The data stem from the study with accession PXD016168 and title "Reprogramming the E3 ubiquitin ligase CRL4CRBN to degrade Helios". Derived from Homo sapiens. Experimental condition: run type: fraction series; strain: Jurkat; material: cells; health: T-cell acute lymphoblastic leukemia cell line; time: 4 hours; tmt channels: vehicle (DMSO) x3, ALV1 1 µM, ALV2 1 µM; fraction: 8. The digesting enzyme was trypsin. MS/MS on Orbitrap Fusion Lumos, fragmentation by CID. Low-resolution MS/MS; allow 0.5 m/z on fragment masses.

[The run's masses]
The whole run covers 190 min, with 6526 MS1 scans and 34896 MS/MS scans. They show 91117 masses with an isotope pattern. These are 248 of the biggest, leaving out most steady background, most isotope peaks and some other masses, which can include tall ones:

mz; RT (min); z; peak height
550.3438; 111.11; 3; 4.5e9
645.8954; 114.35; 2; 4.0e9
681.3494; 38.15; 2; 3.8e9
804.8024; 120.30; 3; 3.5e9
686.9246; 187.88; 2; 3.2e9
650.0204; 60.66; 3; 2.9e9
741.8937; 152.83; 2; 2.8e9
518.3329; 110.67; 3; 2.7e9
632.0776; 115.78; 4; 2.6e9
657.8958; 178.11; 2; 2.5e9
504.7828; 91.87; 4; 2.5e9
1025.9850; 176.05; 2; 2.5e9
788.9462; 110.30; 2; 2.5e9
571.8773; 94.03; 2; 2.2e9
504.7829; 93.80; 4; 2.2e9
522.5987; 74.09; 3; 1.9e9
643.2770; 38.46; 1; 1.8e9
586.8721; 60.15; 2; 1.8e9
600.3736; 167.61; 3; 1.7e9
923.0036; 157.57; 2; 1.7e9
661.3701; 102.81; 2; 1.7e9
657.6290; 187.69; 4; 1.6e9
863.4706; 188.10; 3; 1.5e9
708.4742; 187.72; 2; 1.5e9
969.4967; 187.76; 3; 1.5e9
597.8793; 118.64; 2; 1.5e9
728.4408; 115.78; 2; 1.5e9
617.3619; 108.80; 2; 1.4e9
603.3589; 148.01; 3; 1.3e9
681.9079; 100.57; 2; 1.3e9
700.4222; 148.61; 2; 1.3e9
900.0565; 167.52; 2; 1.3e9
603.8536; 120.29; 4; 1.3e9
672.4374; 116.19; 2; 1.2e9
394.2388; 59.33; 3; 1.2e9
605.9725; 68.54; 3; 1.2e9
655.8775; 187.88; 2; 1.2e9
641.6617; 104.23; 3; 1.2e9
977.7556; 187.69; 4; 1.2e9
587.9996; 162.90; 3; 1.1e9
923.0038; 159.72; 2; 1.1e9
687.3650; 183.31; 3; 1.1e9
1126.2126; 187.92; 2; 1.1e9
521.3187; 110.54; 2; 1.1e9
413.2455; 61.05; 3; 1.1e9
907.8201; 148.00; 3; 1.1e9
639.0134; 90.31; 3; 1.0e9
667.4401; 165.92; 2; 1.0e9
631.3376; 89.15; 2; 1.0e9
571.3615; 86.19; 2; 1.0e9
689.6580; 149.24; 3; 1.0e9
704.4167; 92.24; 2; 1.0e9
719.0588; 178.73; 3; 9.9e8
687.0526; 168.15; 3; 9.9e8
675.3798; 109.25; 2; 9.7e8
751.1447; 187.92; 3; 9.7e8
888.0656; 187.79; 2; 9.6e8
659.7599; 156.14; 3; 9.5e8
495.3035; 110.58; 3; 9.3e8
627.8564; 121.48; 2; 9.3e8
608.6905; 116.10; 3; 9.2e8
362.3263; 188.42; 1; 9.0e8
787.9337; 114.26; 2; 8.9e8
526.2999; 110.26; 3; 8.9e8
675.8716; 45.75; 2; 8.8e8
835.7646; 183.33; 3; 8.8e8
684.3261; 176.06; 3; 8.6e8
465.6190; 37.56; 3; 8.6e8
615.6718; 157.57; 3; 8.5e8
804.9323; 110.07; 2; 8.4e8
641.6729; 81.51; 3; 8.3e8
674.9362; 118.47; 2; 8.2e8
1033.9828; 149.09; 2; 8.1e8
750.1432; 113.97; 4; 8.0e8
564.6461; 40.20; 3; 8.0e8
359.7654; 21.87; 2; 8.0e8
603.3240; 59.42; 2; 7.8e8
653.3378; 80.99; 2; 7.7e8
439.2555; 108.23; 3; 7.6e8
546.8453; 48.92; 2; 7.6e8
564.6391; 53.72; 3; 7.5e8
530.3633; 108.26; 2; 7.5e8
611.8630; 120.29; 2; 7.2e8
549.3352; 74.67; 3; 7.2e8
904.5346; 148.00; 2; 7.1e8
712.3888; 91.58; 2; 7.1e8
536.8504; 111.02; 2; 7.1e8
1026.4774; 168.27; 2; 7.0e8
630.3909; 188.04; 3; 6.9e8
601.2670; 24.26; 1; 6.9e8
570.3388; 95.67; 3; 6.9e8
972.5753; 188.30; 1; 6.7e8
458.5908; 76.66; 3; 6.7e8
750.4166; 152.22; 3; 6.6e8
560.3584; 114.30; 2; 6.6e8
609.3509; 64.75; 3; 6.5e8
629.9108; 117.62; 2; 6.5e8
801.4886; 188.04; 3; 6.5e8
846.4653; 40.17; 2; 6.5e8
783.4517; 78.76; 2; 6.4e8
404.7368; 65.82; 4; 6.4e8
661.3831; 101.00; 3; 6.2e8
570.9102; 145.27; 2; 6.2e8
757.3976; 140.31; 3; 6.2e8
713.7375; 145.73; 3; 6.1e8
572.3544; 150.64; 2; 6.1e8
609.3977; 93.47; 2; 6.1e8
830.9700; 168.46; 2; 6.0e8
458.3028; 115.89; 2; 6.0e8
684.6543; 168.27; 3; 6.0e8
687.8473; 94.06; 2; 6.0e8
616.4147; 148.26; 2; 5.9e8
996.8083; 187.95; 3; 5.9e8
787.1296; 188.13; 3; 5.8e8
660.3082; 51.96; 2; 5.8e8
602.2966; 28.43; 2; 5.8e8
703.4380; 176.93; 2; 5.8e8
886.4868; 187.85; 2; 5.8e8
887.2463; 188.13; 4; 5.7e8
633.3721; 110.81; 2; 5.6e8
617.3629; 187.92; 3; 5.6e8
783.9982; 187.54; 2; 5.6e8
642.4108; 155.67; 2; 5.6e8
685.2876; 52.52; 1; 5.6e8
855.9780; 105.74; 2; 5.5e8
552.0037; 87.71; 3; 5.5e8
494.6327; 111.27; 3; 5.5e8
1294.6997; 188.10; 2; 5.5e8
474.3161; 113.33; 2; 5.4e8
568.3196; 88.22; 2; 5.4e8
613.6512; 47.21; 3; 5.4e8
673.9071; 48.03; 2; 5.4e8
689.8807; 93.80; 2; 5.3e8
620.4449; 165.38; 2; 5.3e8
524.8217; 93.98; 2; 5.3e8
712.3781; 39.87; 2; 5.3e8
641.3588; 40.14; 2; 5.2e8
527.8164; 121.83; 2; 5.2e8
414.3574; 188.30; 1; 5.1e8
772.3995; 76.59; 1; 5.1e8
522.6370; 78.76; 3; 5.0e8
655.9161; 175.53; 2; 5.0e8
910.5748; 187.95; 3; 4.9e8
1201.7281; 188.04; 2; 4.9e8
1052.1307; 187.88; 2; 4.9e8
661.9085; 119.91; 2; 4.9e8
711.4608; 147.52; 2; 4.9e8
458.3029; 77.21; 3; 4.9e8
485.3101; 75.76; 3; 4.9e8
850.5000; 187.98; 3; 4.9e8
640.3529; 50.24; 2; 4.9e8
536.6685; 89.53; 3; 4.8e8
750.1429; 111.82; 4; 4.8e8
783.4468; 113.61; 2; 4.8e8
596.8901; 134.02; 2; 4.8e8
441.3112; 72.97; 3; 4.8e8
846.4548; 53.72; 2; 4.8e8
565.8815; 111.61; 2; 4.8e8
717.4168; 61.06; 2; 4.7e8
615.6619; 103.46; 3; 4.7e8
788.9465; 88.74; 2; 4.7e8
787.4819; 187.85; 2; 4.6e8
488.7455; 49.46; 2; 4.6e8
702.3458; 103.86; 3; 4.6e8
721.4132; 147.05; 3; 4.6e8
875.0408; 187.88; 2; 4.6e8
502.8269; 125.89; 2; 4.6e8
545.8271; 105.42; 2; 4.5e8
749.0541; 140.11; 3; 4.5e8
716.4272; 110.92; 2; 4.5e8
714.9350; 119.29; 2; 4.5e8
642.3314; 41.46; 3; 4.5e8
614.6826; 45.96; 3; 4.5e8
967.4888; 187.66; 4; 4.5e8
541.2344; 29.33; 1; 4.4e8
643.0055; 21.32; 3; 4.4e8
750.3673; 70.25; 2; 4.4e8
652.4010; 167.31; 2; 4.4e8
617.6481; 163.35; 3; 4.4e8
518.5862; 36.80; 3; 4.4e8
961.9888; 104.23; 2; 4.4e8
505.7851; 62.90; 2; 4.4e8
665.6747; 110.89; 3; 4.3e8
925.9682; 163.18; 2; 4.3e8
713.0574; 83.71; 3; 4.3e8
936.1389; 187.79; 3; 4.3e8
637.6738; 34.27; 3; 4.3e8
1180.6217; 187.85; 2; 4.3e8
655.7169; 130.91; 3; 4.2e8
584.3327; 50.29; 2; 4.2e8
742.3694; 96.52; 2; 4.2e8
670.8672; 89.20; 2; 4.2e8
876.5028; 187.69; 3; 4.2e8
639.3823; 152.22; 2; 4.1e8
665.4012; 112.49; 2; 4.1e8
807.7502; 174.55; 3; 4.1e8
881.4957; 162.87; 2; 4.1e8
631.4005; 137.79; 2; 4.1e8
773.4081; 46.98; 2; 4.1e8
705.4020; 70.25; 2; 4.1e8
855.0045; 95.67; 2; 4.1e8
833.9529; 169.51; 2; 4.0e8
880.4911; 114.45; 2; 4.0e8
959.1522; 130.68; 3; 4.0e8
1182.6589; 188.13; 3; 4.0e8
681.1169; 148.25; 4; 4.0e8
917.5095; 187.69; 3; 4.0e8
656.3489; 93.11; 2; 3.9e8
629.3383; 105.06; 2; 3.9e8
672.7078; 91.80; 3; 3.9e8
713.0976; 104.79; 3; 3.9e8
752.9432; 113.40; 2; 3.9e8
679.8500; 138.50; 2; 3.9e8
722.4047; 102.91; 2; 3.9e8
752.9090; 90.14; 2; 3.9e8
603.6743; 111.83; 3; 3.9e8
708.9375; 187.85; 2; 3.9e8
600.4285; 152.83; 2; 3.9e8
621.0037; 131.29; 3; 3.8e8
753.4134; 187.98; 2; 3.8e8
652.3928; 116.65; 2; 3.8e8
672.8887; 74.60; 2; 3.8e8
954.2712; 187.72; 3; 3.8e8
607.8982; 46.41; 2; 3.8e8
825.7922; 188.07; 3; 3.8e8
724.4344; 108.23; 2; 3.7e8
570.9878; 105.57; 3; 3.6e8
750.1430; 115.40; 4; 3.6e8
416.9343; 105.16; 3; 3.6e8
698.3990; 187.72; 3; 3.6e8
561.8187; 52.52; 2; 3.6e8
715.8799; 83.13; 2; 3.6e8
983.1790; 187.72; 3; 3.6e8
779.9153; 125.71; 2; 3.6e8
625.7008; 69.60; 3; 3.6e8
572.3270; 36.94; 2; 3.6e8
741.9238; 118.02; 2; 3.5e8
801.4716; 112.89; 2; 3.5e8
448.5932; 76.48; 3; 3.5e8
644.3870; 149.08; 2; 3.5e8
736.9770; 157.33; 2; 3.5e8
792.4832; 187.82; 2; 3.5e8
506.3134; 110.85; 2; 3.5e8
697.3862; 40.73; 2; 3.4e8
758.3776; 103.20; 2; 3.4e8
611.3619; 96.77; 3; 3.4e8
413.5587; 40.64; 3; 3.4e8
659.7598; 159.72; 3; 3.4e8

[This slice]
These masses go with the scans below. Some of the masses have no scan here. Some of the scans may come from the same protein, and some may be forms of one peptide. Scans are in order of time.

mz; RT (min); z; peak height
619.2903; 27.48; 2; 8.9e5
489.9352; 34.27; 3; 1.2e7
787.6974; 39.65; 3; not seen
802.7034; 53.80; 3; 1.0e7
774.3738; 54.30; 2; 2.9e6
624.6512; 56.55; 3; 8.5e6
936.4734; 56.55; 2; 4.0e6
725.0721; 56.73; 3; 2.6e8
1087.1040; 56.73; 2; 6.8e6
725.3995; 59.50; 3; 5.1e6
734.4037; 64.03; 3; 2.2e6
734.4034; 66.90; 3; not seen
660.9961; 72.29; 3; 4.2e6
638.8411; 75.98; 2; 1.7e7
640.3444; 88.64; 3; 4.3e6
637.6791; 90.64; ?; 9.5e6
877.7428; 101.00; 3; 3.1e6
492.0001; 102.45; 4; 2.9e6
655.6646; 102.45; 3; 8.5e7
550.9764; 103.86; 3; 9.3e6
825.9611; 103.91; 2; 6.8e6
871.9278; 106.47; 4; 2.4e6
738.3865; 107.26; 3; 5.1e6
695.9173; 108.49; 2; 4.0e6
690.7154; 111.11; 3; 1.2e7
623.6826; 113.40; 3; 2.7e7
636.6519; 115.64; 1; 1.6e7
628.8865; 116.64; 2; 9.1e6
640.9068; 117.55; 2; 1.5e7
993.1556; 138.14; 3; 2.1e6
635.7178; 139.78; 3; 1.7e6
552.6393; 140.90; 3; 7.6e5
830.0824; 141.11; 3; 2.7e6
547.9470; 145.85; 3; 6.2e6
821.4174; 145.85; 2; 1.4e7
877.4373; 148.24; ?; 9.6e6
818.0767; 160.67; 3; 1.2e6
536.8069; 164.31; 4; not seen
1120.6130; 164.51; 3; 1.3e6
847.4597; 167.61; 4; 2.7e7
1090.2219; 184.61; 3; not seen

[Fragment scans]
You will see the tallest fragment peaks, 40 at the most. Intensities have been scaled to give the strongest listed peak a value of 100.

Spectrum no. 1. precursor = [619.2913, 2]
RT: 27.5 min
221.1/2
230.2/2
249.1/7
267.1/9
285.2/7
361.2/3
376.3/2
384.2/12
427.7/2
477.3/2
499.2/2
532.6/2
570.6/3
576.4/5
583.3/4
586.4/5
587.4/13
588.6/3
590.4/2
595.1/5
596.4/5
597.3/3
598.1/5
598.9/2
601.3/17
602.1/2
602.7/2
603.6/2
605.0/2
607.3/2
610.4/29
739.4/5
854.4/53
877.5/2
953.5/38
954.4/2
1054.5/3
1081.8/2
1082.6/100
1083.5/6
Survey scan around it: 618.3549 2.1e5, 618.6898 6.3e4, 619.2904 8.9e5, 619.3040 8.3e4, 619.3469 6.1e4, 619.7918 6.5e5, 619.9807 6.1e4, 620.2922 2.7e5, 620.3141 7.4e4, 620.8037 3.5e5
Proposed peptide: [TMT6plex]-MTNYDVEH
P(correct): 99%
Alternative assignments: nothing close
Annotated peaks: y2 285.2, y3 384.2, b1 361.2, b3 576.4, b4 739.4, b5 854.4, b6 953.5, b7 1082.6, y2-H2O 267.1, a7 1054.5, p-H2O++ 610.4, b6 isotope 954.4, b7 isotope 1083.5

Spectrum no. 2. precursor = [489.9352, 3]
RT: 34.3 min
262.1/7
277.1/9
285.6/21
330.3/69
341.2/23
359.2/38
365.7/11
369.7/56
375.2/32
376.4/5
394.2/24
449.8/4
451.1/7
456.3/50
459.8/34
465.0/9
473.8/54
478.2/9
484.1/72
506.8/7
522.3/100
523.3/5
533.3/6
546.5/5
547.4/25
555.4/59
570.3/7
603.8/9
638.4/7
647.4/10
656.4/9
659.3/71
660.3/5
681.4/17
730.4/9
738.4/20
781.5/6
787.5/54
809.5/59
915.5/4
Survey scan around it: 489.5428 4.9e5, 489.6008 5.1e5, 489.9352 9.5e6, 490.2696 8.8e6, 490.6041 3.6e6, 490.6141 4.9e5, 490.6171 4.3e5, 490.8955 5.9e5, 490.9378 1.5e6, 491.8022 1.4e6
Proposed peptide: [TMT6plex]-EPPQGAHFLSR
P(correct): 99%
Alternative assignments: nothing close
Annotated peaks: y2 262.1, y3 375.2, y4 522.3, y5 659.3, y5++ 330.3, y6 730.4, y6++ 365.7, y7 787.5, y7++ 394.2, y8 915.5, y9++ 506.8, y10++ 555.4, b1 359.2, b2 456.3, b4 681.4, b4++ 341.2, b5 738.4, b5++ 369.7, b6 809.5, b7++ 473.8, b8++ 547.4, b9++ 603.8, b10++ 647.4, y10-H2O++ 546.5, b7-H2O++ 465.0, b10-H2O++ 638.4, p-H2O+++ 484.1, y4 isotope 523.3, y5 isotope 660.3

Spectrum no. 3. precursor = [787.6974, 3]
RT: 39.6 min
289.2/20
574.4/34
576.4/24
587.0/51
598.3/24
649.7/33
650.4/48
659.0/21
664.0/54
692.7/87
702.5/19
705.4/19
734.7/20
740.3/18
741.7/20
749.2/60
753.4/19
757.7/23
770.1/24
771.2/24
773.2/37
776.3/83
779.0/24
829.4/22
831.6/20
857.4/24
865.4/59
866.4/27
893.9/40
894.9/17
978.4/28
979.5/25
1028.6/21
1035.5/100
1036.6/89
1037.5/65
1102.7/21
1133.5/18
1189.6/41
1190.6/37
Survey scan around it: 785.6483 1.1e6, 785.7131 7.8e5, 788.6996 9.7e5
Proposed peptide: [TMT6plex]-ENTPWTSSGHGLC[Carbamidomethyl]ESAENR
P(correct): 99%
Alternative assignments: nothing close
Annotated peaks: y2 289.2, y5 576.4, y6 705.4, y7 865.4, y8 978.4, y9 1035.5, y10++ 587.0, y12++ 659.0, y13++ 702.5, b3 574.4, b5 857.4, b9 1189.6, b10++ 664.0, b11++ 692.7, b12++ 749.2, b14++ 893.9, y7 isotope 866.4, b9 isotope 1190.6

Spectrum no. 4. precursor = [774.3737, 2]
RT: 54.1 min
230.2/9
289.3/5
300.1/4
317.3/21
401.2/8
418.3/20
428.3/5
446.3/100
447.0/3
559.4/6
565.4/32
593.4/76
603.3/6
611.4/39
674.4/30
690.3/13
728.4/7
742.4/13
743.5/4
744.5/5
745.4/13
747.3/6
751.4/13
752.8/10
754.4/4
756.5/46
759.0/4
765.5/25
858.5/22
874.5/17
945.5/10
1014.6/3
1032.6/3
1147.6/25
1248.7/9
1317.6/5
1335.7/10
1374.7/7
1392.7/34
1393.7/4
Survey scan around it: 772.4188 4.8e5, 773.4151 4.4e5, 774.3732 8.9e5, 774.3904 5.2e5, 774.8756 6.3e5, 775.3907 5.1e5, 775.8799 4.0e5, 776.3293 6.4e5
Proposed peptide: [TMT6plex]-SLEDALSSDTSGH
P(correct): 99%
Alternative assignments: nothing close
Annotated peaks: y3 300.1, y4 401.2, y6 603.3, y7 690.3, y9 874.5, b1 317.3, b3 559.4, b4 674.4, b5 745.4, b6 858.5, b7 945.5, b8 1032.6, b9 1147.6, b10 1248.7, b11 1335.7, b12 1392.7, b5-NH3 728.4, b8-H2O 1014.6, b11-H2O 1317.6, b12-H2O 1374.7, a1 289.3, p-H2O++ 765.5, b12 isotope 1393.7

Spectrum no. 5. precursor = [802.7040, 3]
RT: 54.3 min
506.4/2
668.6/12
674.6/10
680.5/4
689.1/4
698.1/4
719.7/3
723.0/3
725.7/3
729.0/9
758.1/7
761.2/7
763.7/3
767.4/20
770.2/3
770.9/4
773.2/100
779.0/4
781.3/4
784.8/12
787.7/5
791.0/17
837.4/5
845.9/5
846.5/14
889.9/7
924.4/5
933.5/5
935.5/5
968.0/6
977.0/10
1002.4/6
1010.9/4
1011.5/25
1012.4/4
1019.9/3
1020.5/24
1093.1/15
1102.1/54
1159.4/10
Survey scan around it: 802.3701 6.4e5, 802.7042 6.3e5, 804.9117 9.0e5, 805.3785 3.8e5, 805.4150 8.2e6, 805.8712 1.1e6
Proposed peptide: no confident match

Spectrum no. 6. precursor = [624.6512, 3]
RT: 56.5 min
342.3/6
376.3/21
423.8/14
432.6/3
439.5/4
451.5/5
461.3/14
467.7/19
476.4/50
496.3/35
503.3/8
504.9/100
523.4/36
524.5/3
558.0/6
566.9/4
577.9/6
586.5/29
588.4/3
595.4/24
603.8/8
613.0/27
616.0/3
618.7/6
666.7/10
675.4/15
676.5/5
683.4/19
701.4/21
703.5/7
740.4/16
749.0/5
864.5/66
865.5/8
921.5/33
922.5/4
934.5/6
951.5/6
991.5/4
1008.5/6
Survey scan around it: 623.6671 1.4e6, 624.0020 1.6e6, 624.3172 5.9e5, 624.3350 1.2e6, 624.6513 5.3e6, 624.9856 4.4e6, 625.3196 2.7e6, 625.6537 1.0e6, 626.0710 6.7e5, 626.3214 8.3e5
Proposed peptide: [TMT6plex]-GTDPTYGPNGC[Carbamidomethyl]FK[TMT6plex]
P(correct): 99%
Alternative assignments: nothing close
Annotated peaks: y1 376.3, y2 523.4, y3 683.4, y3++ 342.3, y4 740.4, y6 951.5, y6++ 476.4, y7 1008.5, y7++ 504.9, b3 503.3, b5 701.4, b6 864.5, b7 921.5, b7++ 461.3, b9++ 566.9, b10++ 595.4, b11++ 675.4, b12++ 749.0, y6-NH3 934.5, y7-NH3 991.5, b6-H2O++ 423.8, b9-H2O++ 558.0, y8++ or b10-H2O++ 586.5, p-H2O+++ 618.7, y2 isotope 524.5, b6 isotope 865.5, b7 isotope 922.5

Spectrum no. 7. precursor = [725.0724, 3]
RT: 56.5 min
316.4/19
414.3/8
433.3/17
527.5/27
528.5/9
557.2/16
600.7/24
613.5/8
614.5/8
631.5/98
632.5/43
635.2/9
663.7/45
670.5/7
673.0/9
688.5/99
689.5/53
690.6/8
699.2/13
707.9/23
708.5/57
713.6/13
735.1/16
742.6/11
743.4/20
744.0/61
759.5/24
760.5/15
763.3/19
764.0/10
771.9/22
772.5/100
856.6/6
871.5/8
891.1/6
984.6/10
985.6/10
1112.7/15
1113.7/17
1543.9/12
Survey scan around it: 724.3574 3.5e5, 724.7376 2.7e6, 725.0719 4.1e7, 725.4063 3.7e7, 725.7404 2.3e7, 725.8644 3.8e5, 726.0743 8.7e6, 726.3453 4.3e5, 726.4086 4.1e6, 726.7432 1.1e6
Proposed peptide: [TMT6plex]-LALSQNQQSSGAAGPTGK[TMT6plex]
P(correct): 99%
Alternative assignments: nothing close
Annotated peaks: y2 433.3, y4 631.5, y4++ 316.4, y5 688.5, y6 759.5, b2 414.3, b3 527.5, b5 742.6, b6 856.6, b7 984.6, b8 1112.7, b9++ 600.7, b13++ 743.4, y4-H2O 613.5, y5-H2O 670.5, b10-H2O++ 635.2, b11-H2O++ 663.7, b12-H2O++ 699.2, b3 isotope 528.5, y4 isotope 632.5, y5 isotope 689.5, y6 isotope 760.5

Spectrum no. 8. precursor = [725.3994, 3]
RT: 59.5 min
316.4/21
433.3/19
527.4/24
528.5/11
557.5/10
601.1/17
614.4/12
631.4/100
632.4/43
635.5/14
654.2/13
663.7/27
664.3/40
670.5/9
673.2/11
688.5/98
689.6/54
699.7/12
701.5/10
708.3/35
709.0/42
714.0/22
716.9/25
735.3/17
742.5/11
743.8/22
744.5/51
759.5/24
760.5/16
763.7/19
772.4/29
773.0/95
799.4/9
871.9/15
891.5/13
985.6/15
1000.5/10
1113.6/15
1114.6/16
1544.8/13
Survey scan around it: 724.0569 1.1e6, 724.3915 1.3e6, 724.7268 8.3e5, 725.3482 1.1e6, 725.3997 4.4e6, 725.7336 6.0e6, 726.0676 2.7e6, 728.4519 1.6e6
Relative to scan 7, this peptide measures about 0.98 Da heavier. Recurring here: that scan's b5, b9++, b13++, y2, y4, y4++, y5 and y6.
Proposed peptide: [TMT6plex]-LALSQN[Deamidated]QQSSGAAGPTGK[TMT6plex]
P(correct): 65%
Alternative assignments: [TMT6plex]-LALSQNQ[Deamidated]QSSGAAGPTGK[TMT6plex], probability 30%
The site of the modification is ambiguous.
Annotated peaks (best match): y2 433.3, y4 631.4, y4++ 316.4, y5 688.5, y6 759.5, y13++ 716.9, b3 527.4, b4 614.4, b5 742.5, b7 985.6, b8 1113.6, b8++ 557.5, b9++ 601.1, b11++ 673.2, b12++ 708.3, b13++ 743.8, y5-H2O 670.5, b10-H2O++ 635.5, b11-H2O++ 664.3, b12-H2O++ 699.7, b16++ or y16-H2O++ 871.9, b3 isotope 528.5, y4 isotope 632.4, y5 isotope 689.6, y6 isotope 760.5

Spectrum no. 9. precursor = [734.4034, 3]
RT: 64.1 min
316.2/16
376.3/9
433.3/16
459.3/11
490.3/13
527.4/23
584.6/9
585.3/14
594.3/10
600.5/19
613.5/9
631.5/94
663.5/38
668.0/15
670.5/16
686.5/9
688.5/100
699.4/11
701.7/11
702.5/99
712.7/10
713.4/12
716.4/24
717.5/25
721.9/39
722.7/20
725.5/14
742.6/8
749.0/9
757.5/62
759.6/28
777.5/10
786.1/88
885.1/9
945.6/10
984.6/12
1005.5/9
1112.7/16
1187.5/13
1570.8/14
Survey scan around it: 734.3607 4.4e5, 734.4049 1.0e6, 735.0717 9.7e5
Against scan 7, the neutral mass is about 27.99 Da heavier. Shared peaks include scan 7's b5, b7, b8, y2, y4, y4++, y5 and y6. Moved by the same mass, divided by the ion's charge: scan 7's b13++ to 757.5.
Proposed peptide: [TMT6plex]-LALSQNQQSS[Formyl]GAAGPTGK[TMT6plex]
P(correct): 70%
Alternative assignments: [TMT6plex]-LALSQNQQS[Formyl]SGAAGPTGK[TMT6plex], probability 15%
The site of the modification is ambiguous.
Annotated peaks (best match): y1 376.3, y2 433.3, y4 631.5, y4++ 316.2, y5 688.5, y6 759.6, b3 527.4, b5 742.6, b7 984.6, b8 1112.7, b11++ 686.5, b12++ 721.9, b13++ 757.5, b14 1570.8, b14++ 786.1, b16++ 885.1, y4-H2O 613.5, y5-H2O 670.5, b5-NH3 725.5, b9++ or y11-H2O++ 600.5

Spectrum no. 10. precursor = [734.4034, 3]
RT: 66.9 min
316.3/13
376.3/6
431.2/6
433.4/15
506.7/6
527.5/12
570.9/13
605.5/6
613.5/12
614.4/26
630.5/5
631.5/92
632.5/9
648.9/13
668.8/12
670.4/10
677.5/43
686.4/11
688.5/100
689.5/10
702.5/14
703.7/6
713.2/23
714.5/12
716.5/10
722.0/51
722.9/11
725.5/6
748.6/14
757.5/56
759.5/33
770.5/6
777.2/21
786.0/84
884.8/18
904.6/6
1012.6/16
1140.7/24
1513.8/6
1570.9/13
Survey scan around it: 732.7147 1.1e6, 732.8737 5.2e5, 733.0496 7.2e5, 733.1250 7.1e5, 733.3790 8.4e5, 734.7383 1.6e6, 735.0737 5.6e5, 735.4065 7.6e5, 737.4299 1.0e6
Relative to scan 7, this peptide measures about 27.99 Da heavier. Recurring here: scan 7's b3, y2, y4, y4++, y5 and y6. Moved by the same mass, divided by the ion's charge: that scan's b5 to 770.5, b7 to 1012.6, b8 to 1140.7, b13++ to 757.5.
Proposed peptide: [TMT6plex]-LALS[Formyl]QNQQSSGAAGPTGK[TMT6plex]
P(correct): 85%
Alternative assignments: nothing close
Annotated peaks: y1 376.3, y2 433.4, y4 631.5, y4++ 316.3, y5 688.5, y6 759.5, y13++ 716.5, b3 527.5, b5 770.5, b7 1012.6, b8 1140.7, b8++ 570.9, b11++ 686.4, b12++ 722.0, b13 1513.8, b13++ 757.5, b14 1570.9, b14++ 786.0, y4-H2O 613.5, y5-H2O 670.4, b9-H2O++ 605.5, b10-H2O++ 648.9, b11-H2O++ 677.5, b12-H2O++ 713.2, b13-H2O++ 748.6, b14-H2O++ 777.2, b17-H2O++ 904.6, b9++ or y4-NH3 614.4, y4 isotope 632.5, y5 isotope 689.5

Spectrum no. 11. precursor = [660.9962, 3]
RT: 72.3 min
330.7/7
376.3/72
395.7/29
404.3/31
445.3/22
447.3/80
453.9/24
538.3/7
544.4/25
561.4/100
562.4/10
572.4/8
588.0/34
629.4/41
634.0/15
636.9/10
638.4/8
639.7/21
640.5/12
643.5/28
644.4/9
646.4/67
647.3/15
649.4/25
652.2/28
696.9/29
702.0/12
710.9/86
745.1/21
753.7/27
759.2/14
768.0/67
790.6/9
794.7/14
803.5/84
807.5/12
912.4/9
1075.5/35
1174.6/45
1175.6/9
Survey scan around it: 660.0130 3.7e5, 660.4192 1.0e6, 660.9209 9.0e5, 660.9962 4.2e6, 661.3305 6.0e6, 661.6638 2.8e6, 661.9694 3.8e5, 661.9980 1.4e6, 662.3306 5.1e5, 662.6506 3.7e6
Proposed peptide: SDC[Carbamidomethyl]LGEHLYVM[Oxidation]VNAK[TMT6plex]
P(correct): 99%
Alternative assignments: nothing close
Annotated peaks: y1 376.3, y2 447.3, y3 561.4, y4++ 330.7, y5 807.5, y5++ 404.3, y6++ 453.9, y11++ 753.7, b8 912.4, b9 1075.5, b9++ 538.3, b10 1174.6, b10++ 588.0, b12++ 710.9, b13++ 768.0, b14++ 803.5, y3-NH3 544.4, y4-NH3 643.5, y5-NH3 790.6, b12-H2O++ 702.0, y3 isotope 562.4, y4-NH3 isotope 644.4, b10 isotope 1175.6

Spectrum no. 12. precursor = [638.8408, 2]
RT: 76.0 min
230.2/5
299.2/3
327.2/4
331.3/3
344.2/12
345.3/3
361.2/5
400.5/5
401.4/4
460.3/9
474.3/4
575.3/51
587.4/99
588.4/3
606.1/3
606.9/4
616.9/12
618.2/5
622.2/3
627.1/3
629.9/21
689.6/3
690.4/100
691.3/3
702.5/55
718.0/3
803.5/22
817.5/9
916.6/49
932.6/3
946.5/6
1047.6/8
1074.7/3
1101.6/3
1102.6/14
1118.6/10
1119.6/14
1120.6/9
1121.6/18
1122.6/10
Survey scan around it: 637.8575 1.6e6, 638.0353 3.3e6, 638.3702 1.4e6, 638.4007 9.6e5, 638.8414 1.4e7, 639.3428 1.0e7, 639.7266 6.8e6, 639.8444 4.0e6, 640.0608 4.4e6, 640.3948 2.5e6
Proposed peptide: [TMT6plex]-TEDDIIWR
P(correct): 99%
Alternative assignments: nothing close
Annotated peaks: y2 361.2, y3 474.3, y4 587.4, y5 702.5, y6 817.5, y7 946.5, b1 331.3, b2 460.3, b3 575.3, b4 690.4, b5 803.5, b6 916.6, b7 1102.6, y2-NH3 344.2, a7 1074.7, p-H2O++ 629.9, y4 isotope 588.4, b4 isotope 691.3

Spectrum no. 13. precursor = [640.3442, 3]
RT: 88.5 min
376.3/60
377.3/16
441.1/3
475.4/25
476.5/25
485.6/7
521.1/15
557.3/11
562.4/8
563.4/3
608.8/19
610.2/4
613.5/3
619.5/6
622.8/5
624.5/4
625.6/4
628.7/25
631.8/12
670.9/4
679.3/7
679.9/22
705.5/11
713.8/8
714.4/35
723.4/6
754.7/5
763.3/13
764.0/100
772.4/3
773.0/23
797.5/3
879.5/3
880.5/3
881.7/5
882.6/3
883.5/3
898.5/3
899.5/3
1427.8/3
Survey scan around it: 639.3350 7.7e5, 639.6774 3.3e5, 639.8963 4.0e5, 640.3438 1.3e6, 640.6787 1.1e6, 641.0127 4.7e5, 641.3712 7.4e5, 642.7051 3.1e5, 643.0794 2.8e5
Proposed peptide: [TMT6plex]-GYYLATAADDSSVK[TMT6plex]
P(correct): 99%
Alternative assignments: nothing close
Annotated peaks: y1 376.3, y2 475.4, y3 562.4, y6 879.5, b3 613.5, b5 797.5, b6 898.5, b7++ 485.6, b8++ 521.1, b11++ 679.3, b13++ 772.4, b12-H2O++ 713.8, b13-H2O++ 763.3, y1 isotope 377.3, y3 isotope 563.4

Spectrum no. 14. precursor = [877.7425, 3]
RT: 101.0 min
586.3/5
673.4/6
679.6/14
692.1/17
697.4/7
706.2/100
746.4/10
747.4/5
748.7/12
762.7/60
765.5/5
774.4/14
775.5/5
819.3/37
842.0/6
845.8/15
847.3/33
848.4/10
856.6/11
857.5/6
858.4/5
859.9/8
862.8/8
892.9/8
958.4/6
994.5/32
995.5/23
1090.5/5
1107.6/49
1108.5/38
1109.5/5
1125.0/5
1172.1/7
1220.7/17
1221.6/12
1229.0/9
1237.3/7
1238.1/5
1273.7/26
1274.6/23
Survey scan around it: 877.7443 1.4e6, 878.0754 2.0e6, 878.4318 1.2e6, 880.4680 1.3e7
Proposed peptide: [TMT6plex]-GQEETPSWEHILFTC[Carbamidomethyl]C[Carbamidomethyl]HNR selected as M+1
P(correct): 99%
Alternative assignments: nothing close
Annotated peaks: y4 586.3, y6 847.3, y7 994.5, y8 1107.6, y9 1220.7, y10++ 679.6, b4 673.4, b5 774.4, b7 958.4, b9 1273.7, b10++ 706.2, b11++ 762.7, b12++ 819.3, b18++ 1229.0, y8-NH3 1090.5, y5 or a5 746.4, b5 isotope 775.5, y6 isotope 848.4, y7 isotope 995.5, y9 isotope 1221.6, b9 isotope 1274.6

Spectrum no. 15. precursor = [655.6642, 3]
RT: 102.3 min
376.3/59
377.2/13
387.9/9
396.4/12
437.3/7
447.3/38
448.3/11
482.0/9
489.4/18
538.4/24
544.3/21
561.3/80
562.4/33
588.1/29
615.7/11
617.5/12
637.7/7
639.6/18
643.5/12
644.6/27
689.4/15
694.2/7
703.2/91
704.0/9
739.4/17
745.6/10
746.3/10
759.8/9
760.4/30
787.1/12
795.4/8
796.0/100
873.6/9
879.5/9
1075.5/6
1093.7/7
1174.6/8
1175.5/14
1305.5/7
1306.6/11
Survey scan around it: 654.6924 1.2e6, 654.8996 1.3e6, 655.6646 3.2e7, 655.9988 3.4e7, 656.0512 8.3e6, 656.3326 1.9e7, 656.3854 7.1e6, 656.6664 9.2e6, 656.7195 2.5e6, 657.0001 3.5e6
Against scan 11, this peptide measures about 16.00 Da lighter. Shared peaks include scan 11's b9, b9++, b10, b10++, y1, y2 and y3. Shifted by that mass, divided by the ion's charge: scan 11's b12++ to 703.2, b13++ to 759.8, b14++ to 795.4, y5++ to 396.4, y11++ to 745.6.
Proposed peptide: SDC[Carbamidomethyl]LGEHLYVMVNAK[TMT6plex]
P(correct): 99%
Alternative assignments: nothing close
Annotated peaks: y1 376.3, y2 447.3, y3 561.3, y5++ 396.4, y11++ 745.6, b9 1075.5, b9++ 538.4, b10 1174.6, b10++ 588.1, b11 1305.5, b12++ 703.2, b13++ 759.8, b14++ 795.4, y3-NH3 544.3, y4-NH3 or y9-H2O++ 643.5, y1 isotope 377.2, y2 isotope 448.3, y3 isotope 562.4

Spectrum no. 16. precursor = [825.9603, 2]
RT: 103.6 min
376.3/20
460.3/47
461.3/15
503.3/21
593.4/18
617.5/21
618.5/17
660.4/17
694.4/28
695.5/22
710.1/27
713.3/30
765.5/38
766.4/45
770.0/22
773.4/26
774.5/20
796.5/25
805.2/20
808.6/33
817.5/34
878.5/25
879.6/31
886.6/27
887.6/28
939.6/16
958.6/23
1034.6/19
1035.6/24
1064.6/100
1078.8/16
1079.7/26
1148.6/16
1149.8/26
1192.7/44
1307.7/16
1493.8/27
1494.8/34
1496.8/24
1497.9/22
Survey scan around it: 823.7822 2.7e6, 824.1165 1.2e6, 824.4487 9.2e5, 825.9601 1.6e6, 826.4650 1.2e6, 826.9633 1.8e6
Proposed peptide: [TMT6plex]-DDISILATGC[Carbamidomethyl]K[TMT6plex]
P(correct): 99%
Alternative assignments: nothing close
Annotated peaks: y1 376.3, y3 593.4, y4 694.4, y5 765.5, y6 878.5, y8 1078.8, b2 460.3, b4 660.4, b5 773.4, b6 886.6, b7-H2O 939.6, b2 isotope 461.3

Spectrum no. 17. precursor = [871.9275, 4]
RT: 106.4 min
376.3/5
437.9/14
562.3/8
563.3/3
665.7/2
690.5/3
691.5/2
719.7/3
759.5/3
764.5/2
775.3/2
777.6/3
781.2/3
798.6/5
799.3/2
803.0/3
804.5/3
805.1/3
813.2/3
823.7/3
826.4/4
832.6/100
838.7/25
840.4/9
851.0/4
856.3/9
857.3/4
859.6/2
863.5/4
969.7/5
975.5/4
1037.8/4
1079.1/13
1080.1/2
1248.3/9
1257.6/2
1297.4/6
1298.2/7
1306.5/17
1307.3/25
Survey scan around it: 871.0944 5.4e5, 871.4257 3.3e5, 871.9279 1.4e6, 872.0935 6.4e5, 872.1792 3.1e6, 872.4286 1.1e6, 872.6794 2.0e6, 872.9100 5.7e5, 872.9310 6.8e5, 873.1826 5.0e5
Proposed peptide: [TMT6plex]-SC[Carbamidomethyl]ATVDSYHLYAYHEEPSATVPSQWK[TMT6plex]
P(correct): 90%
Alternative assignments: nothing close
Annotated peaks: y1 376.3, y2 562.3, y3 690.5, y4 777.6, y5++ 437.9, b6 863.5, b21++ 1306.5, y4-H2O 759.5, y2 isotope 563.3

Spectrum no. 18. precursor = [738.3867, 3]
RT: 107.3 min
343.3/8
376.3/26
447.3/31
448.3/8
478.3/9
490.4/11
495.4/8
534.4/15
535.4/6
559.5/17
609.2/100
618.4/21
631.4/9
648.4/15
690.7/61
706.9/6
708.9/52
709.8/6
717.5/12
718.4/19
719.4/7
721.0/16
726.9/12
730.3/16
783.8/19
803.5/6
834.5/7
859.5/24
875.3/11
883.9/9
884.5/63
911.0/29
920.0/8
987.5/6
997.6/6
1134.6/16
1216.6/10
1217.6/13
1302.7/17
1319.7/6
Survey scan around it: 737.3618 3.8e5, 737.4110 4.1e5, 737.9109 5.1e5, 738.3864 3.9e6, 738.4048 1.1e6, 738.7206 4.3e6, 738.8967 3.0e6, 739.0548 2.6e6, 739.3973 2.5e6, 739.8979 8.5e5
Proposed peptide: [TMT6plex]-SPQTC[Carbamidomethyl]WQVYVSNSAK[TMT6plex]
P(correct): 99%
Alternative assignments: nothing close
Annotated peaks: y1 376.3, y2 447.3, y3 534.4, y4 648.4, y6 834.5, y7 997.6, b5 803.5, b6++ 495.4, b7++ 559.5, b8 1216.6, b8++ 609.2, b9++ 690.7, b11++ 783.8, b13++ 883.9, y4-NH3 631.4, y5-H2O 717.5, y5-NH3 718.4, y7-H2O++ 490.4, y2 isotope 448.3, y3 isotope 535.4, y5-NH3 isotope 719.4

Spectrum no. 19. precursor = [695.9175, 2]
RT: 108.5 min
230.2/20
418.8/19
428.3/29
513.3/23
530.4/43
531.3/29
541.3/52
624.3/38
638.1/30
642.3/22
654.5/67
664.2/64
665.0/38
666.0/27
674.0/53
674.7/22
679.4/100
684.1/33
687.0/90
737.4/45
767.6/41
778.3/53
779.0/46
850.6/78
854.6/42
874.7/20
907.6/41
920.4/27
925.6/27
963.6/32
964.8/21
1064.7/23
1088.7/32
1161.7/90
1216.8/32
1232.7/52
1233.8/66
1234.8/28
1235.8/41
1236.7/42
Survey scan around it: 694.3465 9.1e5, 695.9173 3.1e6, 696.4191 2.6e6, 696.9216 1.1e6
Proposed peptide: [TMT6plex]-PTIILSAYQR
P(correct): 99%
Alternative assignments: nothing close
Annotated peaks: y5 624.3, y6 737.4, y7 850.6, y8 963.6, y9 1064.7, b2 428.3, b3 541.3, b4 654.5, b5 767.6, b6 854.6, b7 925.6, b8 1088.7, b9 1216.8, b7-H2O 907.6, a3 513.3, p-H2O++ 687.0, y8 isotope 964.8

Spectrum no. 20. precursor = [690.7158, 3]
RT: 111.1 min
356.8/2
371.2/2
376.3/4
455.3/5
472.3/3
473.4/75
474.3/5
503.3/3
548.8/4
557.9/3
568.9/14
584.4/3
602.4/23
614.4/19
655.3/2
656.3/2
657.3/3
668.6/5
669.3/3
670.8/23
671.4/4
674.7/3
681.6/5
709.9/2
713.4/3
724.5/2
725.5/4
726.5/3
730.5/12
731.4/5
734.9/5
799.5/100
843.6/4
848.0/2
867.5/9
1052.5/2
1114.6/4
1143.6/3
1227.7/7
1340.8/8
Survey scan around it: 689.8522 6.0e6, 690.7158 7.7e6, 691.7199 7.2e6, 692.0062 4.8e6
Proposed peptide: [TMT6plex]-PQPESVSC[Carbamidomethyl]ILQEPK[TMT6plex]
P(correct): 99%
Alternative assignments: nothing close
Annotated peaks: y1 376.3, y2 473.4, y3 602.4, y4 730.5, y5 843.6, b2 455.3, b6 867.5, b8 1114.6, b8++ 557.9, b9 1227.7, b9++ 614.4, b10 1340.8, b10++ 670.8, b11++ 734.9, b12++ 799.5, b13++ 848.0, y3-H2O 584.4, y4-NH3 713.4, b8-H2O++ 548.8, y2 isotope 474.3, y4 isotope 731.4

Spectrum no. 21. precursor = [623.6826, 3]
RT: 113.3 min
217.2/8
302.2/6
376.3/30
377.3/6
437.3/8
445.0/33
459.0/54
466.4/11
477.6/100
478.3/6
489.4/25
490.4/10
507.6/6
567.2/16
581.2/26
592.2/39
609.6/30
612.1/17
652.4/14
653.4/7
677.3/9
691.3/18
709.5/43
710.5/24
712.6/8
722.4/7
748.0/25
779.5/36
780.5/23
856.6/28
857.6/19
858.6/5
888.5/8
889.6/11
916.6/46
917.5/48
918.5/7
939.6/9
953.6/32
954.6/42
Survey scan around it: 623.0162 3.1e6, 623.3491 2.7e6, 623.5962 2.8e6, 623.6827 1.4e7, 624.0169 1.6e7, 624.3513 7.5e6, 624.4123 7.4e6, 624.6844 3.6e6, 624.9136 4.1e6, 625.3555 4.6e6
Proposed peptide: [TMT6plex]-YSELGHPFGYLK[TMT6plex]
P(correct): 99%
Alternative assignments: nothing close
Annotated peaks: y1 376.3, y2 489.4, y3 652.4, y4 709.5, y5 856.6, y6 953.6, y6++ 477.6, b4 722.4, b5 779.5, b6 916.6, b6++ 459.0, b7++ 507.6, b8++ 581.2, b9++ 609.6, b10++ 691.3, a6 888.5, y1 isotope 377.3, y2 isotope 490.4, y3 isotope 653.4, y4 isotope 710.5, b5 isotope 780.5, y5 isotope 857.6

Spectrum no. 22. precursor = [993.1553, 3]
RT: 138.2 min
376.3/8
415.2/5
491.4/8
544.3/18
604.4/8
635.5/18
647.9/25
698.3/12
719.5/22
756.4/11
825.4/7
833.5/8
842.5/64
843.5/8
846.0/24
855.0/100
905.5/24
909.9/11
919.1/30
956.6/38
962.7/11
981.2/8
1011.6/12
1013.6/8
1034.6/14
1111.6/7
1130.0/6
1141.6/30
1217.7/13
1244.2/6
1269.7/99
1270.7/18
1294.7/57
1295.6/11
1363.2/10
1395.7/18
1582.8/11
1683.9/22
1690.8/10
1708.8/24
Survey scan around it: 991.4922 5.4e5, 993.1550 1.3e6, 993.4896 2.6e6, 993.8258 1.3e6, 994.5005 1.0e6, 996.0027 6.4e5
Proposed peptide: [TMT6plex]-AGGEPDSLGQQPTDTPYEWDLDK[TMT6plex]
P(correct): 99%
Alternative assignments: nothing close
Annotated peaks: y1 376.3, y2 491.4, y3 604.4, y4 719.5, y5 905.5, y6 1034.6, y8 1294.7, y8++ 647.9, y9 1395.7, y9++ 698.3, y12 1708.8, y12++ 855.0, y13++ 919.1, y15++ 1011.6, y17++ 1111.6, y19++ 1217.7, b3 415.2, b4 544.3, b6 756.4, b8 956.6, b9 1013.6, b10 1141.6, b11 1269.7, b11++ 635.5, b14 1582.8, b15 1683.9, b15++ 842.5, b19++ 1130.0, b21++ 1244.2, y12-H2O 1690.8, y12-H2O++ 846.0, y13-H2O++ 909.9, b7-H2O 825.4, b15-H2O++ 833.5, b11 isotope 1270.7, y8 isotope 1295.6

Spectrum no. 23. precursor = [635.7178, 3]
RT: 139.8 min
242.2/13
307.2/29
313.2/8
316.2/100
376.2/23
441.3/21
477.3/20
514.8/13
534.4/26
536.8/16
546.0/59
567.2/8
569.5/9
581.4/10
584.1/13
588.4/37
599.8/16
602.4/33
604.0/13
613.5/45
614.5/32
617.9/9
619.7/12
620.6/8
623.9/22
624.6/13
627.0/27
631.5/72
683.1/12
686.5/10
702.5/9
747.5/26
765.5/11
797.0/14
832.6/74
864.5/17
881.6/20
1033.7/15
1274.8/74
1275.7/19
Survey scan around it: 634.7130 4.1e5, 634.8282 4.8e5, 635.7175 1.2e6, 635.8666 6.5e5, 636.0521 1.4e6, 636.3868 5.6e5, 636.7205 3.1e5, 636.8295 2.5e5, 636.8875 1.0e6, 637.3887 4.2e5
Proposed peptide: unassigned

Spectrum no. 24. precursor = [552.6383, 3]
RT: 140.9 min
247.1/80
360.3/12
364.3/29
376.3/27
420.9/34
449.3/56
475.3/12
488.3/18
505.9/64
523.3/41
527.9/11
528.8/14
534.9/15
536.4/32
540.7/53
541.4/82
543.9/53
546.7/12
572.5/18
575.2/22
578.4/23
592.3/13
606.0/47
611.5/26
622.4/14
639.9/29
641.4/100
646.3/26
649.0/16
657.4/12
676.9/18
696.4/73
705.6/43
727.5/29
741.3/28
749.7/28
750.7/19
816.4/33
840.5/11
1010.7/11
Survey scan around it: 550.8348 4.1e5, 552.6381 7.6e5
Proposed peptide: [TMT6plex]-AQVQALGLAEAQPM
P(correct): 90%
Alternative assignments: nothing close
Annotated peaks: y2 247.1, y5 575.2, y6 646.3, y8 816.4, b5 727.5, b5++ 364.3, b6 840.5, b6++ 420.9, b7++ 449.3, b8 1010.7, b8++ 505.9, b9++ 541.4, b10++ 606.0, b11++ 641.4, b12++ 705.6, y7-H2O 741.3, b12-H2O++ 696.4, p-H2O+++ 546.7

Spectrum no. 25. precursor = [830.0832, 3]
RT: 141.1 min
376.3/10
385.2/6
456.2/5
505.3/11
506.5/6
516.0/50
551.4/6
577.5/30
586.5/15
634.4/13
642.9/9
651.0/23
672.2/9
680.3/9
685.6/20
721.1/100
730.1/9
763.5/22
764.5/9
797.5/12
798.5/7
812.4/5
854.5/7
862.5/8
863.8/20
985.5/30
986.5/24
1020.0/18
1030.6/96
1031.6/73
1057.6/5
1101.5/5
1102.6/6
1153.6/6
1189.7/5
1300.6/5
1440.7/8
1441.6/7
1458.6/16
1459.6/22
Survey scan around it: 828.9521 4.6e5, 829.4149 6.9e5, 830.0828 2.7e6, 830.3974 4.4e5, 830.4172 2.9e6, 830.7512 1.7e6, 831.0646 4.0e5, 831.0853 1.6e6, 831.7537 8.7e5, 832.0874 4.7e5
Proposed peptide: [TMT6plex]-TSS[Phospho]VLGMSVESAPAVEEEK[TMT6plex]
P(correct): 50%
Alternative assignments: [TMT6plex]-TS[Phospho]SVLGMSVESAPAVEEEK[TMT6plex], probability 40%; [TMT6plex]-T[Phospho]SSVLGMSVESAPAVEEEK[TMT6plex], probability 5%
The site of the modification is ambiguous.
Annotated peaks (best match): y1 376.3, y2 505.3, y3 634.4, y4 763.5, y5 862.5, y7 1030.6, y7++ 516.0, y8 1101.5, y8++ 551.4, b7 985.5, b10 1300.6, b10++ 651.0, b12 1458.6, b12++ 730.1, b15++ 863.8, b9-H2O 1153.6, b9-H2O++ 577.5, b11-H2O++ 685.6, b12-H2O 1440.7, b12-H2O++ 721.1, y4 isotope 764.5, y7 isotope 1031.6, b12-H2O isotope 1441.6

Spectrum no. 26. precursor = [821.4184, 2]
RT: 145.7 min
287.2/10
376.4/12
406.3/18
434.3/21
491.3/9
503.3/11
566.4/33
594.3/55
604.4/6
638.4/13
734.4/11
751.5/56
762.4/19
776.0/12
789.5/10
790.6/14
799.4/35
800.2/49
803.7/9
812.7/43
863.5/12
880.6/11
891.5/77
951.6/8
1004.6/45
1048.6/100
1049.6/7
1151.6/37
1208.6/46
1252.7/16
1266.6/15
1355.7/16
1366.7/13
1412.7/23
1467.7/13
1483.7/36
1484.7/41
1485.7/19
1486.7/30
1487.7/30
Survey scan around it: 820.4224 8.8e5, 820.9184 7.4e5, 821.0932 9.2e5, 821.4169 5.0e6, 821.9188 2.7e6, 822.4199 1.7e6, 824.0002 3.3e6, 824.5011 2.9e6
Proposed peptide: [TMT6plex]-GFC[Carbamidomethyl]PAELFTNTR
P(correct): 99%
Alternative assignments: nothing close
Annotated peaks: y4 491.3, y5 638.4, y6 751.5, y6++ 376.4, y7 880.6, y8 951.6, y9 1048.6, y10 1208.6, y11 1355.7, b1 287.2, b2 434.3, b3 594.3, b5 762.4, b6 891.5, b7 1004.6, b8 1151.6, b9 1252.7, b10 1366.7, b11 1467.7, a2 406.3, a3 566.4, a5 or y6-NH3 734.4, y7-NH3 or a6 863.5, p-H2O++ 812.7, y9 isotope 1049.6

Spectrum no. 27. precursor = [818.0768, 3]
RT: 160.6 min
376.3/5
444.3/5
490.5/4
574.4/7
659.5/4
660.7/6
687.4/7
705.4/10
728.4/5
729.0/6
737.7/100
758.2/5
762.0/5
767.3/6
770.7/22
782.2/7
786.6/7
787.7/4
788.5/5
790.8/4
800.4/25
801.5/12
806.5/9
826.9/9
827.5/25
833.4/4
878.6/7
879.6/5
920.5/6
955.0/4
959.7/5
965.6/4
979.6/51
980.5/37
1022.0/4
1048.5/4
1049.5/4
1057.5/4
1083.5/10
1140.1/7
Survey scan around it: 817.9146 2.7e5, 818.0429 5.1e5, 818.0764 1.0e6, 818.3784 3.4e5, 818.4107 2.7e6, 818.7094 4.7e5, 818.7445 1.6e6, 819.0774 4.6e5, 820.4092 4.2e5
Proposed peptide: [TMT6plex]-LSWDFTPGPSSGASQC[Carbamidomethyl]TGVLR
P(correct): 90%
Alternative assignments: nothing close
Annotated peaks: y4 444.3, y6 705.4, y7 833.4, y8 920.5, y10 1048.5, y15++ 737.7, b5 878.6, b6 979.6, b10++ 659.5, y6-H2O 687.4, y15-H2O++ 728.4, b6 isotope 980.5

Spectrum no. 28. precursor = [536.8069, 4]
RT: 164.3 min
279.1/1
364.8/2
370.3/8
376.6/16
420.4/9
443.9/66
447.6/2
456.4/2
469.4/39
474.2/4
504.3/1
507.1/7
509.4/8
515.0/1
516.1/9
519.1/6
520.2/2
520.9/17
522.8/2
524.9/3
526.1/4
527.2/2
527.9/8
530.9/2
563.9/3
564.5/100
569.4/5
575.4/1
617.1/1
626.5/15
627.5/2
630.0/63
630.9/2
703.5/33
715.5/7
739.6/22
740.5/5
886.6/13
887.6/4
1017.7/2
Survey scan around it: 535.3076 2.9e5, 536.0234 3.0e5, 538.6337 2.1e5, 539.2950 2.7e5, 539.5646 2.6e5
Proposed peptide: [TMT6plex]-LILGLM[Oxidation]MPPAHYDAK[TMT6plex]
P(correct): 98%
Alternative assignments: nothing close
Annotated peaks: y7++ 516.1, y8++ 564.5, y8+++ 376.6, y9++ 630.0, y9+++ 420.4, y10++ 703.5, y10+++ 469.4, y12+++ 526.1, b2 456.4, b3 569.4, b4 626.5, b5 739.6, b5++ 370.3, b6 886.6, b6++ 443.9, b7 1017.7, b7++ 509.4, b4 isotope 627.5, b5 isotope 740.5, b6 isotope 887.6

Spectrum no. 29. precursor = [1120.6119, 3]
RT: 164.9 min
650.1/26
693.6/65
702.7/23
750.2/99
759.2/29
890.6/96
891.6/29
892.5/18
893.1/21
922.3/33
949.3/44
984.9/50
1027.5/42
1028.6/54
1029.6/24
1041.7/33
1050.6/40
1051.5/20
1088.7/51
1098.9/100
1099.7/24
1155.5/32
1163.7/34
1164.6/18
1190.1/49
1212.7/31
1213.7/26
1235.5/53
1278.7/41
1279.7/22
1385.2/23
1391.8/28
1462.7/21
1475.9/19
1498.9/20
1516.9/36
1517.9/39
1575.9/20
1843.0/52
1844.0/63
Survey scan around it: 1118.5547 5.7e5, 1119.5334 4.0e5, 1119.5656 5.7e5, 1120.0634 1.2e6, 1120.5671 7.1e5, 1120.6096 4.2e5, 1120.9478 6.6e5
Proposed peptide: [TMT6plex]-Q[Deamidated]VASHVGLHSASIPGILALDLC[Carbamidomethyl]PSDTNK[TMT6plex]
P(correct): 65%
Alternative assignments: [TMT6plex]-QVASHVGLHSASIPGILALDLC[Carbamidomethyl]PSDTNK[TMT6plex] selected as M+1, probability 25%
Deamidation and a 13C precursor both add about 1 Da.
Annotated peaks (best match): y6 890.6, y7 1050.6, y8 1163.7, y9 1278.7, y10 1391.8, y11 1462.7, y12 1575.9, y15 1843.0, y15++ 922.3, b13 1517.9, b16++ 893.1, b19++ 1041.7, b21++ 1155.5, b22++ 1235.5, b25++ 1385.2, y7 isotope 1051.5, y8 isotope 1164.6, y9 isotope 1279.7, y15 isotope 1844.0

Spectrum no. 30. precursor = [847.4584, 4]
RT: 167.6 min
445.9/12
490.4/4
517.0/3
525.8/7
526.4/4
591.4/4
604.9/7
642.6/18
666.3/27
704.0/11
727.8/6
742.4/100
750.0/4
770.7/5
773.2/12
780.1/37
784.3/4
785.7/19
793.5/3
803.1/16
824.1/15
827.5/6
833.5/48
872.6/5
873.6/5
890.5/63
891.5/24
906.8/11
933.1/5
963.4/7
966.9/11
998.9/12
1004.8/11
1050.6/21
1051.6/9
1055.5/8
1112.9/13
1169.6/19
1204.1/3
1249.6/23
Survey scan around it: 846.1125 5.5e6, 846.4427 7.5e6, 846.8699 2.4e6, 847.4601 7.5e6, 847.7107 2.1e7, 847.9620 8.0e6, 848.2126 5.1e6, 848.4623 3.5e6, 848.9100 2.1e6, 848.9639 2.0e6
Proposed peptide: [TMT6plex]-QVASHVGLHSAS[Formyl]IPGILALDLC[Carbamidomethyl]PSDTNK[TMT6plex]
P(correct): 30%
Alternative assignments: [TMT6plex]-QVASHVGLHS[Formyl]ASIPGILALDLC[Carbamidomethyl]PSDTNK[TMT6plex], probability 30%; [TMT6plex]-QVAS[Formyl]HVGLHSASIPGILALDLC[Carbamidomethyl]PSDTNK[TMT6plex], probability 25%
The site of the modification is ambiguous.
Annotated peaks (best match): y2 490.4, y3 591.4, y5 793.5, y6 890.5, y7 1050.6, y7++ 525.8, b13++ 773.2, b16++ 906.8, b17++ 963.4, b17+++ 642.6, b18+++ 666.3, b19++ 1055.5, b19+++ 704.0, b20++ 1112.9, b20+++ 742.4, b21++ 1169.6, b21+++ 780.1, b22++ 1249.6, b26+++ 966.9, y6-H2O 872.6, y6++ or b7-H2O++ 445.9, b6-H2O or b22+++ 833.5, b27+++ or y27-H2O+++ 1004.8, y7 isotope 1051.6

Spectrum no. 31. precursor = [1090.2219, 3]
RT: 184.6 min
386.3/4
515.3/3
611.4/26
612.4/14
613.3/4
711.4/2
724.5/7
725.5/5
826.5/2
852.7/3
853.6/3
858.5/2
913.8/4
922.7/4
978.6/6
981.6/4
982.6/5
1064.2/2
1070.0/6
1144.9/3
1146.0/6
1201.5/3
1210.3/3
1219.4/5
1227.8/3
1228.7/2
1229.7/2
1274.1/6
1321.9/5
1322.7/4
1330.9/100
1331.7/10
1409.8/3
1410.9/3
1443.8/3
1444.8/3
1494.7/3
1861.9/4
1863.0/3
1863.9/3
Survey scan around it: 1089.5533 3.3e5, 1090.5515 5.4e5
Proposed peptide: [TMT6plex]-VADPVDSSNLDTC[Carbamidomethyl]GSISQVIEQLPQPNR
P(correct): 90%
Alternative assignments: nothing close
Annotated peaks: y3 386.3, y5 611.4, y6 724.5, y8 981.6, y11 1321.9, y16++ 913.8, b3 515.3, b5 711.4, b6 826.5, b10 1227.8, b12 1443.8, b20++ 1144.9, b8-H2O 982.6, b10 isotope 1228.7, y11 isotope 1322.7, b12 isotope 1444.8

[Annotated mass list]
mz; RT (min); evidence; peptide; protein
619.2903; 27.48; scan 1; [TMT6plex]-MTNYDVEH; ANXA6
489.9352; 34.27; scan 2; [TMT6plex]-EPPQGAHFLSR; DHFR
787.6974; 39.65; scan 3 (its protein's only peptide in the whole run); [TMT6plex]-ENTPWTSSGHGLC[Carbamidomethyl]ESAENR; GPATCH2L (rests on one peptide)
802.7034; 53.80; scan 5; no label; -
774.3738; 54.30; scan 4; [TMT6plex]-SLEDALSSDTSGH; ANXA6
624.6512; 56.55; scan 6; [TMT6plex]-GTDPTYGPNGC[Carbamidomethyl]FK[TMT6plex]; IKBKB
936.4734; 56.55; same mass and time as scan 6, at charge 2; [TMT6plex]-GTDPTYGPNGC[Carbamidomethyl]FK[TMT6plex]; IKBKB
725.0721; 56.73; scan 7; [TMT6plex]-LALSQNQQSSGAAGPTGK[TMT6plex]; LUC7L3
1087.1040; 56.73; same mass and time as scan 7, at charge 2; [TMT6plex]-LALSQNQQSSGAAGPTGK[TMT6plex]; LUC7L3
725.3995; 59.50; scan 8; [TMT6plex]-LALSQN[Deamidated]QQSSGAAGPTGK[TMT6plex] (site uncertain); LUC7L3
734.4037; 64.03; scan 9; [TMT6plex]-LALSQNQQSS[Formyl]GAAGPTGK[TMT6plex] (site uncertain); LUC7L3
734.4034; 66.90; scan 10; [TMT6plex]-LALS[Formyl]QNQQSSGAAGPTGK[TMT6plex]; LUC7L3
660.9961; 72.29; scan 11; SDC[Carbamidomethyl]LGEHLYVM[Oxidation]VNAK[TMT6plex]; CLNS1A
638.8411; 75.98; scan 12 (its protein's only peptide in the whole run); [TMT6plex]-TEDDIIWR; CYB5R4 (rests on one peptide)
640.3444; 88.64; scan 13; [TMT6plex]-GYYLATAADDSSVK[TMT6plex]; PRPF19
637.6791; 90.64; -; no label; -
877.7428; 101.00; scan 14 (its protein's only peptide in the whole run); [TMT6plex]-GQEETPSWEHILFTC[Carbamidomethyl]C[Carbamidomethyl]HNR selected as M+1; NT5C (rests on one peptide)
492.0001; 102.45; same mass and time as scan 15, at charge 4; SDC[Carbamidomethyl]LGEHLYVMVNAK[TMT6plex]; CLNS1A
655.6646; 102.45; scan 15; SDC[Carbamidomethyl]LGEHLYVMVNAK[TMT6plex]; CLNS1A
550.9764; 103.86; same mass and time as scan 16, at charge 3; [TMT6plex]-DDISILATGC[Carbamidomethyl]K[TMT6plex]; TP53BP1
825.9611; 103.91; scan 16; [TMT6plex]-DDISILATGC[Carbamidomethyl]K[TMT6plex]; TP53BP1
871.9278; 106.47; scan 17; [TMT6plex]-SC[Carbamidomethyl]ATVDSYHLYAYHEEPSATVPSQWK[TMT6plex]; ATF7IP
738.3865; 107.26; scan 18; [TMT6plex]-SPQTC[Carbamidomethyl]WQVYVSNSAK[TMT6plex]; INTS6
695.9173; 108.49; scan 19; [TMT6plex]-PTIILSAYQR; NUP88
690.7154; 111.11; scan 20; [TMT6plex]-PQPESVSC[Carbamidomethyl]ILQEPK[TMT6plex]; IKBKB
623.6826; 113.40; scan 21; [TMT6plex]-YSELGHPFGYLK[TMT6plex]; INTS6
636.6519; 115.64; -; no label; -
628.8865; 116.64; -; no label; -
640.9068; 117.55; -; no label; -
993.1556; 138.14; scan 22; [TMT6plex]-AGGEPDSLGQQPTDTPYEWDLDK[TMT6plex]; HTATSF1
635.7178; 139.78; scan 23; no label; -
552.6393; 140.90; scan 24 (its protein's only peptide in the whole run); [TMT6plex]-AQVQALGLAEAQPM; PML (rests on one peptide)
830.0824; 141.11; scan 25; [TMT6plex]-TSS[Phospho]VLGMSVESAPAVEEEK[TMT6plex] (site uncertain); TP53BP1
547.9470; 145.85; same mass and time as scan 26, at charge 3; [TMT6plex]-GFC[Carbamidomethyl]PAELFTNTR; LUC7L3
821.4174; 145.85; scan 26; [TMT6plex]-GFC[Carbamidomethyl]PAELFTNTR; LUC7L3
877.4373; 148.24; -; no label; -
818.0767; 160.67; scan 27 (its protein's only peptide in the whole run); [TMT6plex]-LSWDFTPGPSSGASQC[Carbamidomethyl]TGVLR; KHNYN (rests on one peptide)
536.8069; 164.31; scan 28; [TMT6plex]-LILGLM[Oxidation]MPPAHYDAK[TMT6plex]; ANXA6
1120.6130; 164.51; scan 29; [TMT6plex]-Q[Deamidated]VASHVGLHSASIPGILALDLC[Carbamidomethyl]PSDTNK[TMT6plex] (uncertain); PRPF19
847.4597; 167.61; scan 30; [TMT6plex]-QVASHVGLHSAS[Formyl]IPGILALDLC[Carbamidomethyl]PSDTNK[TMT6plex] (site uncertain); PRPF19
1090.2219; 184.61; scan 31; [TMT6plex]-VADPVDSSNLDTC[Carbamidomethyl]GSISQVIEQLPQPNR; TP53BP1

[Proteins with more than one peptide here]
- Scans 1, 4 and 28: 3 peptides of Annexin A6 (ANXA6, P08133). These scans cover residues 428-442, 484-496 and 569-576 of its 673 residues.
- Scans 6 and 20: 2 peptides of Inhibitor of nuclear factor kappa-B kinase subunit beta (IKBKB, O14920). These scans cover residues 289-301 and 405-418 of its 756 residues.
- Scans 7, 8, 9, 10 and 26: 2 peptides of Luc7-like protein 3 (LUC7L3, O95232). These scans cover residues 41-52 and 107-124 of its 432 residues.
- Scans 13, 29 and 30: 2 peptides of Pre-mRNA-processing factor 19 (PRPF19, Q9UMS4). These scans cover residues 209-236 and 404-417 of its 504 residues.
- Scans 16, 25 and 31: 3 peptides of TP53-binding protein 1 (TP53BP1, Q12888). These scans cover residues 89-135 and 595-605 of its 1972 residues.
- Scans 18 and 21: 2 peptides of Integrator complex subunit 6 (INTS6, Q9UL03). These scans cover residues 343-369 of its 887 residues.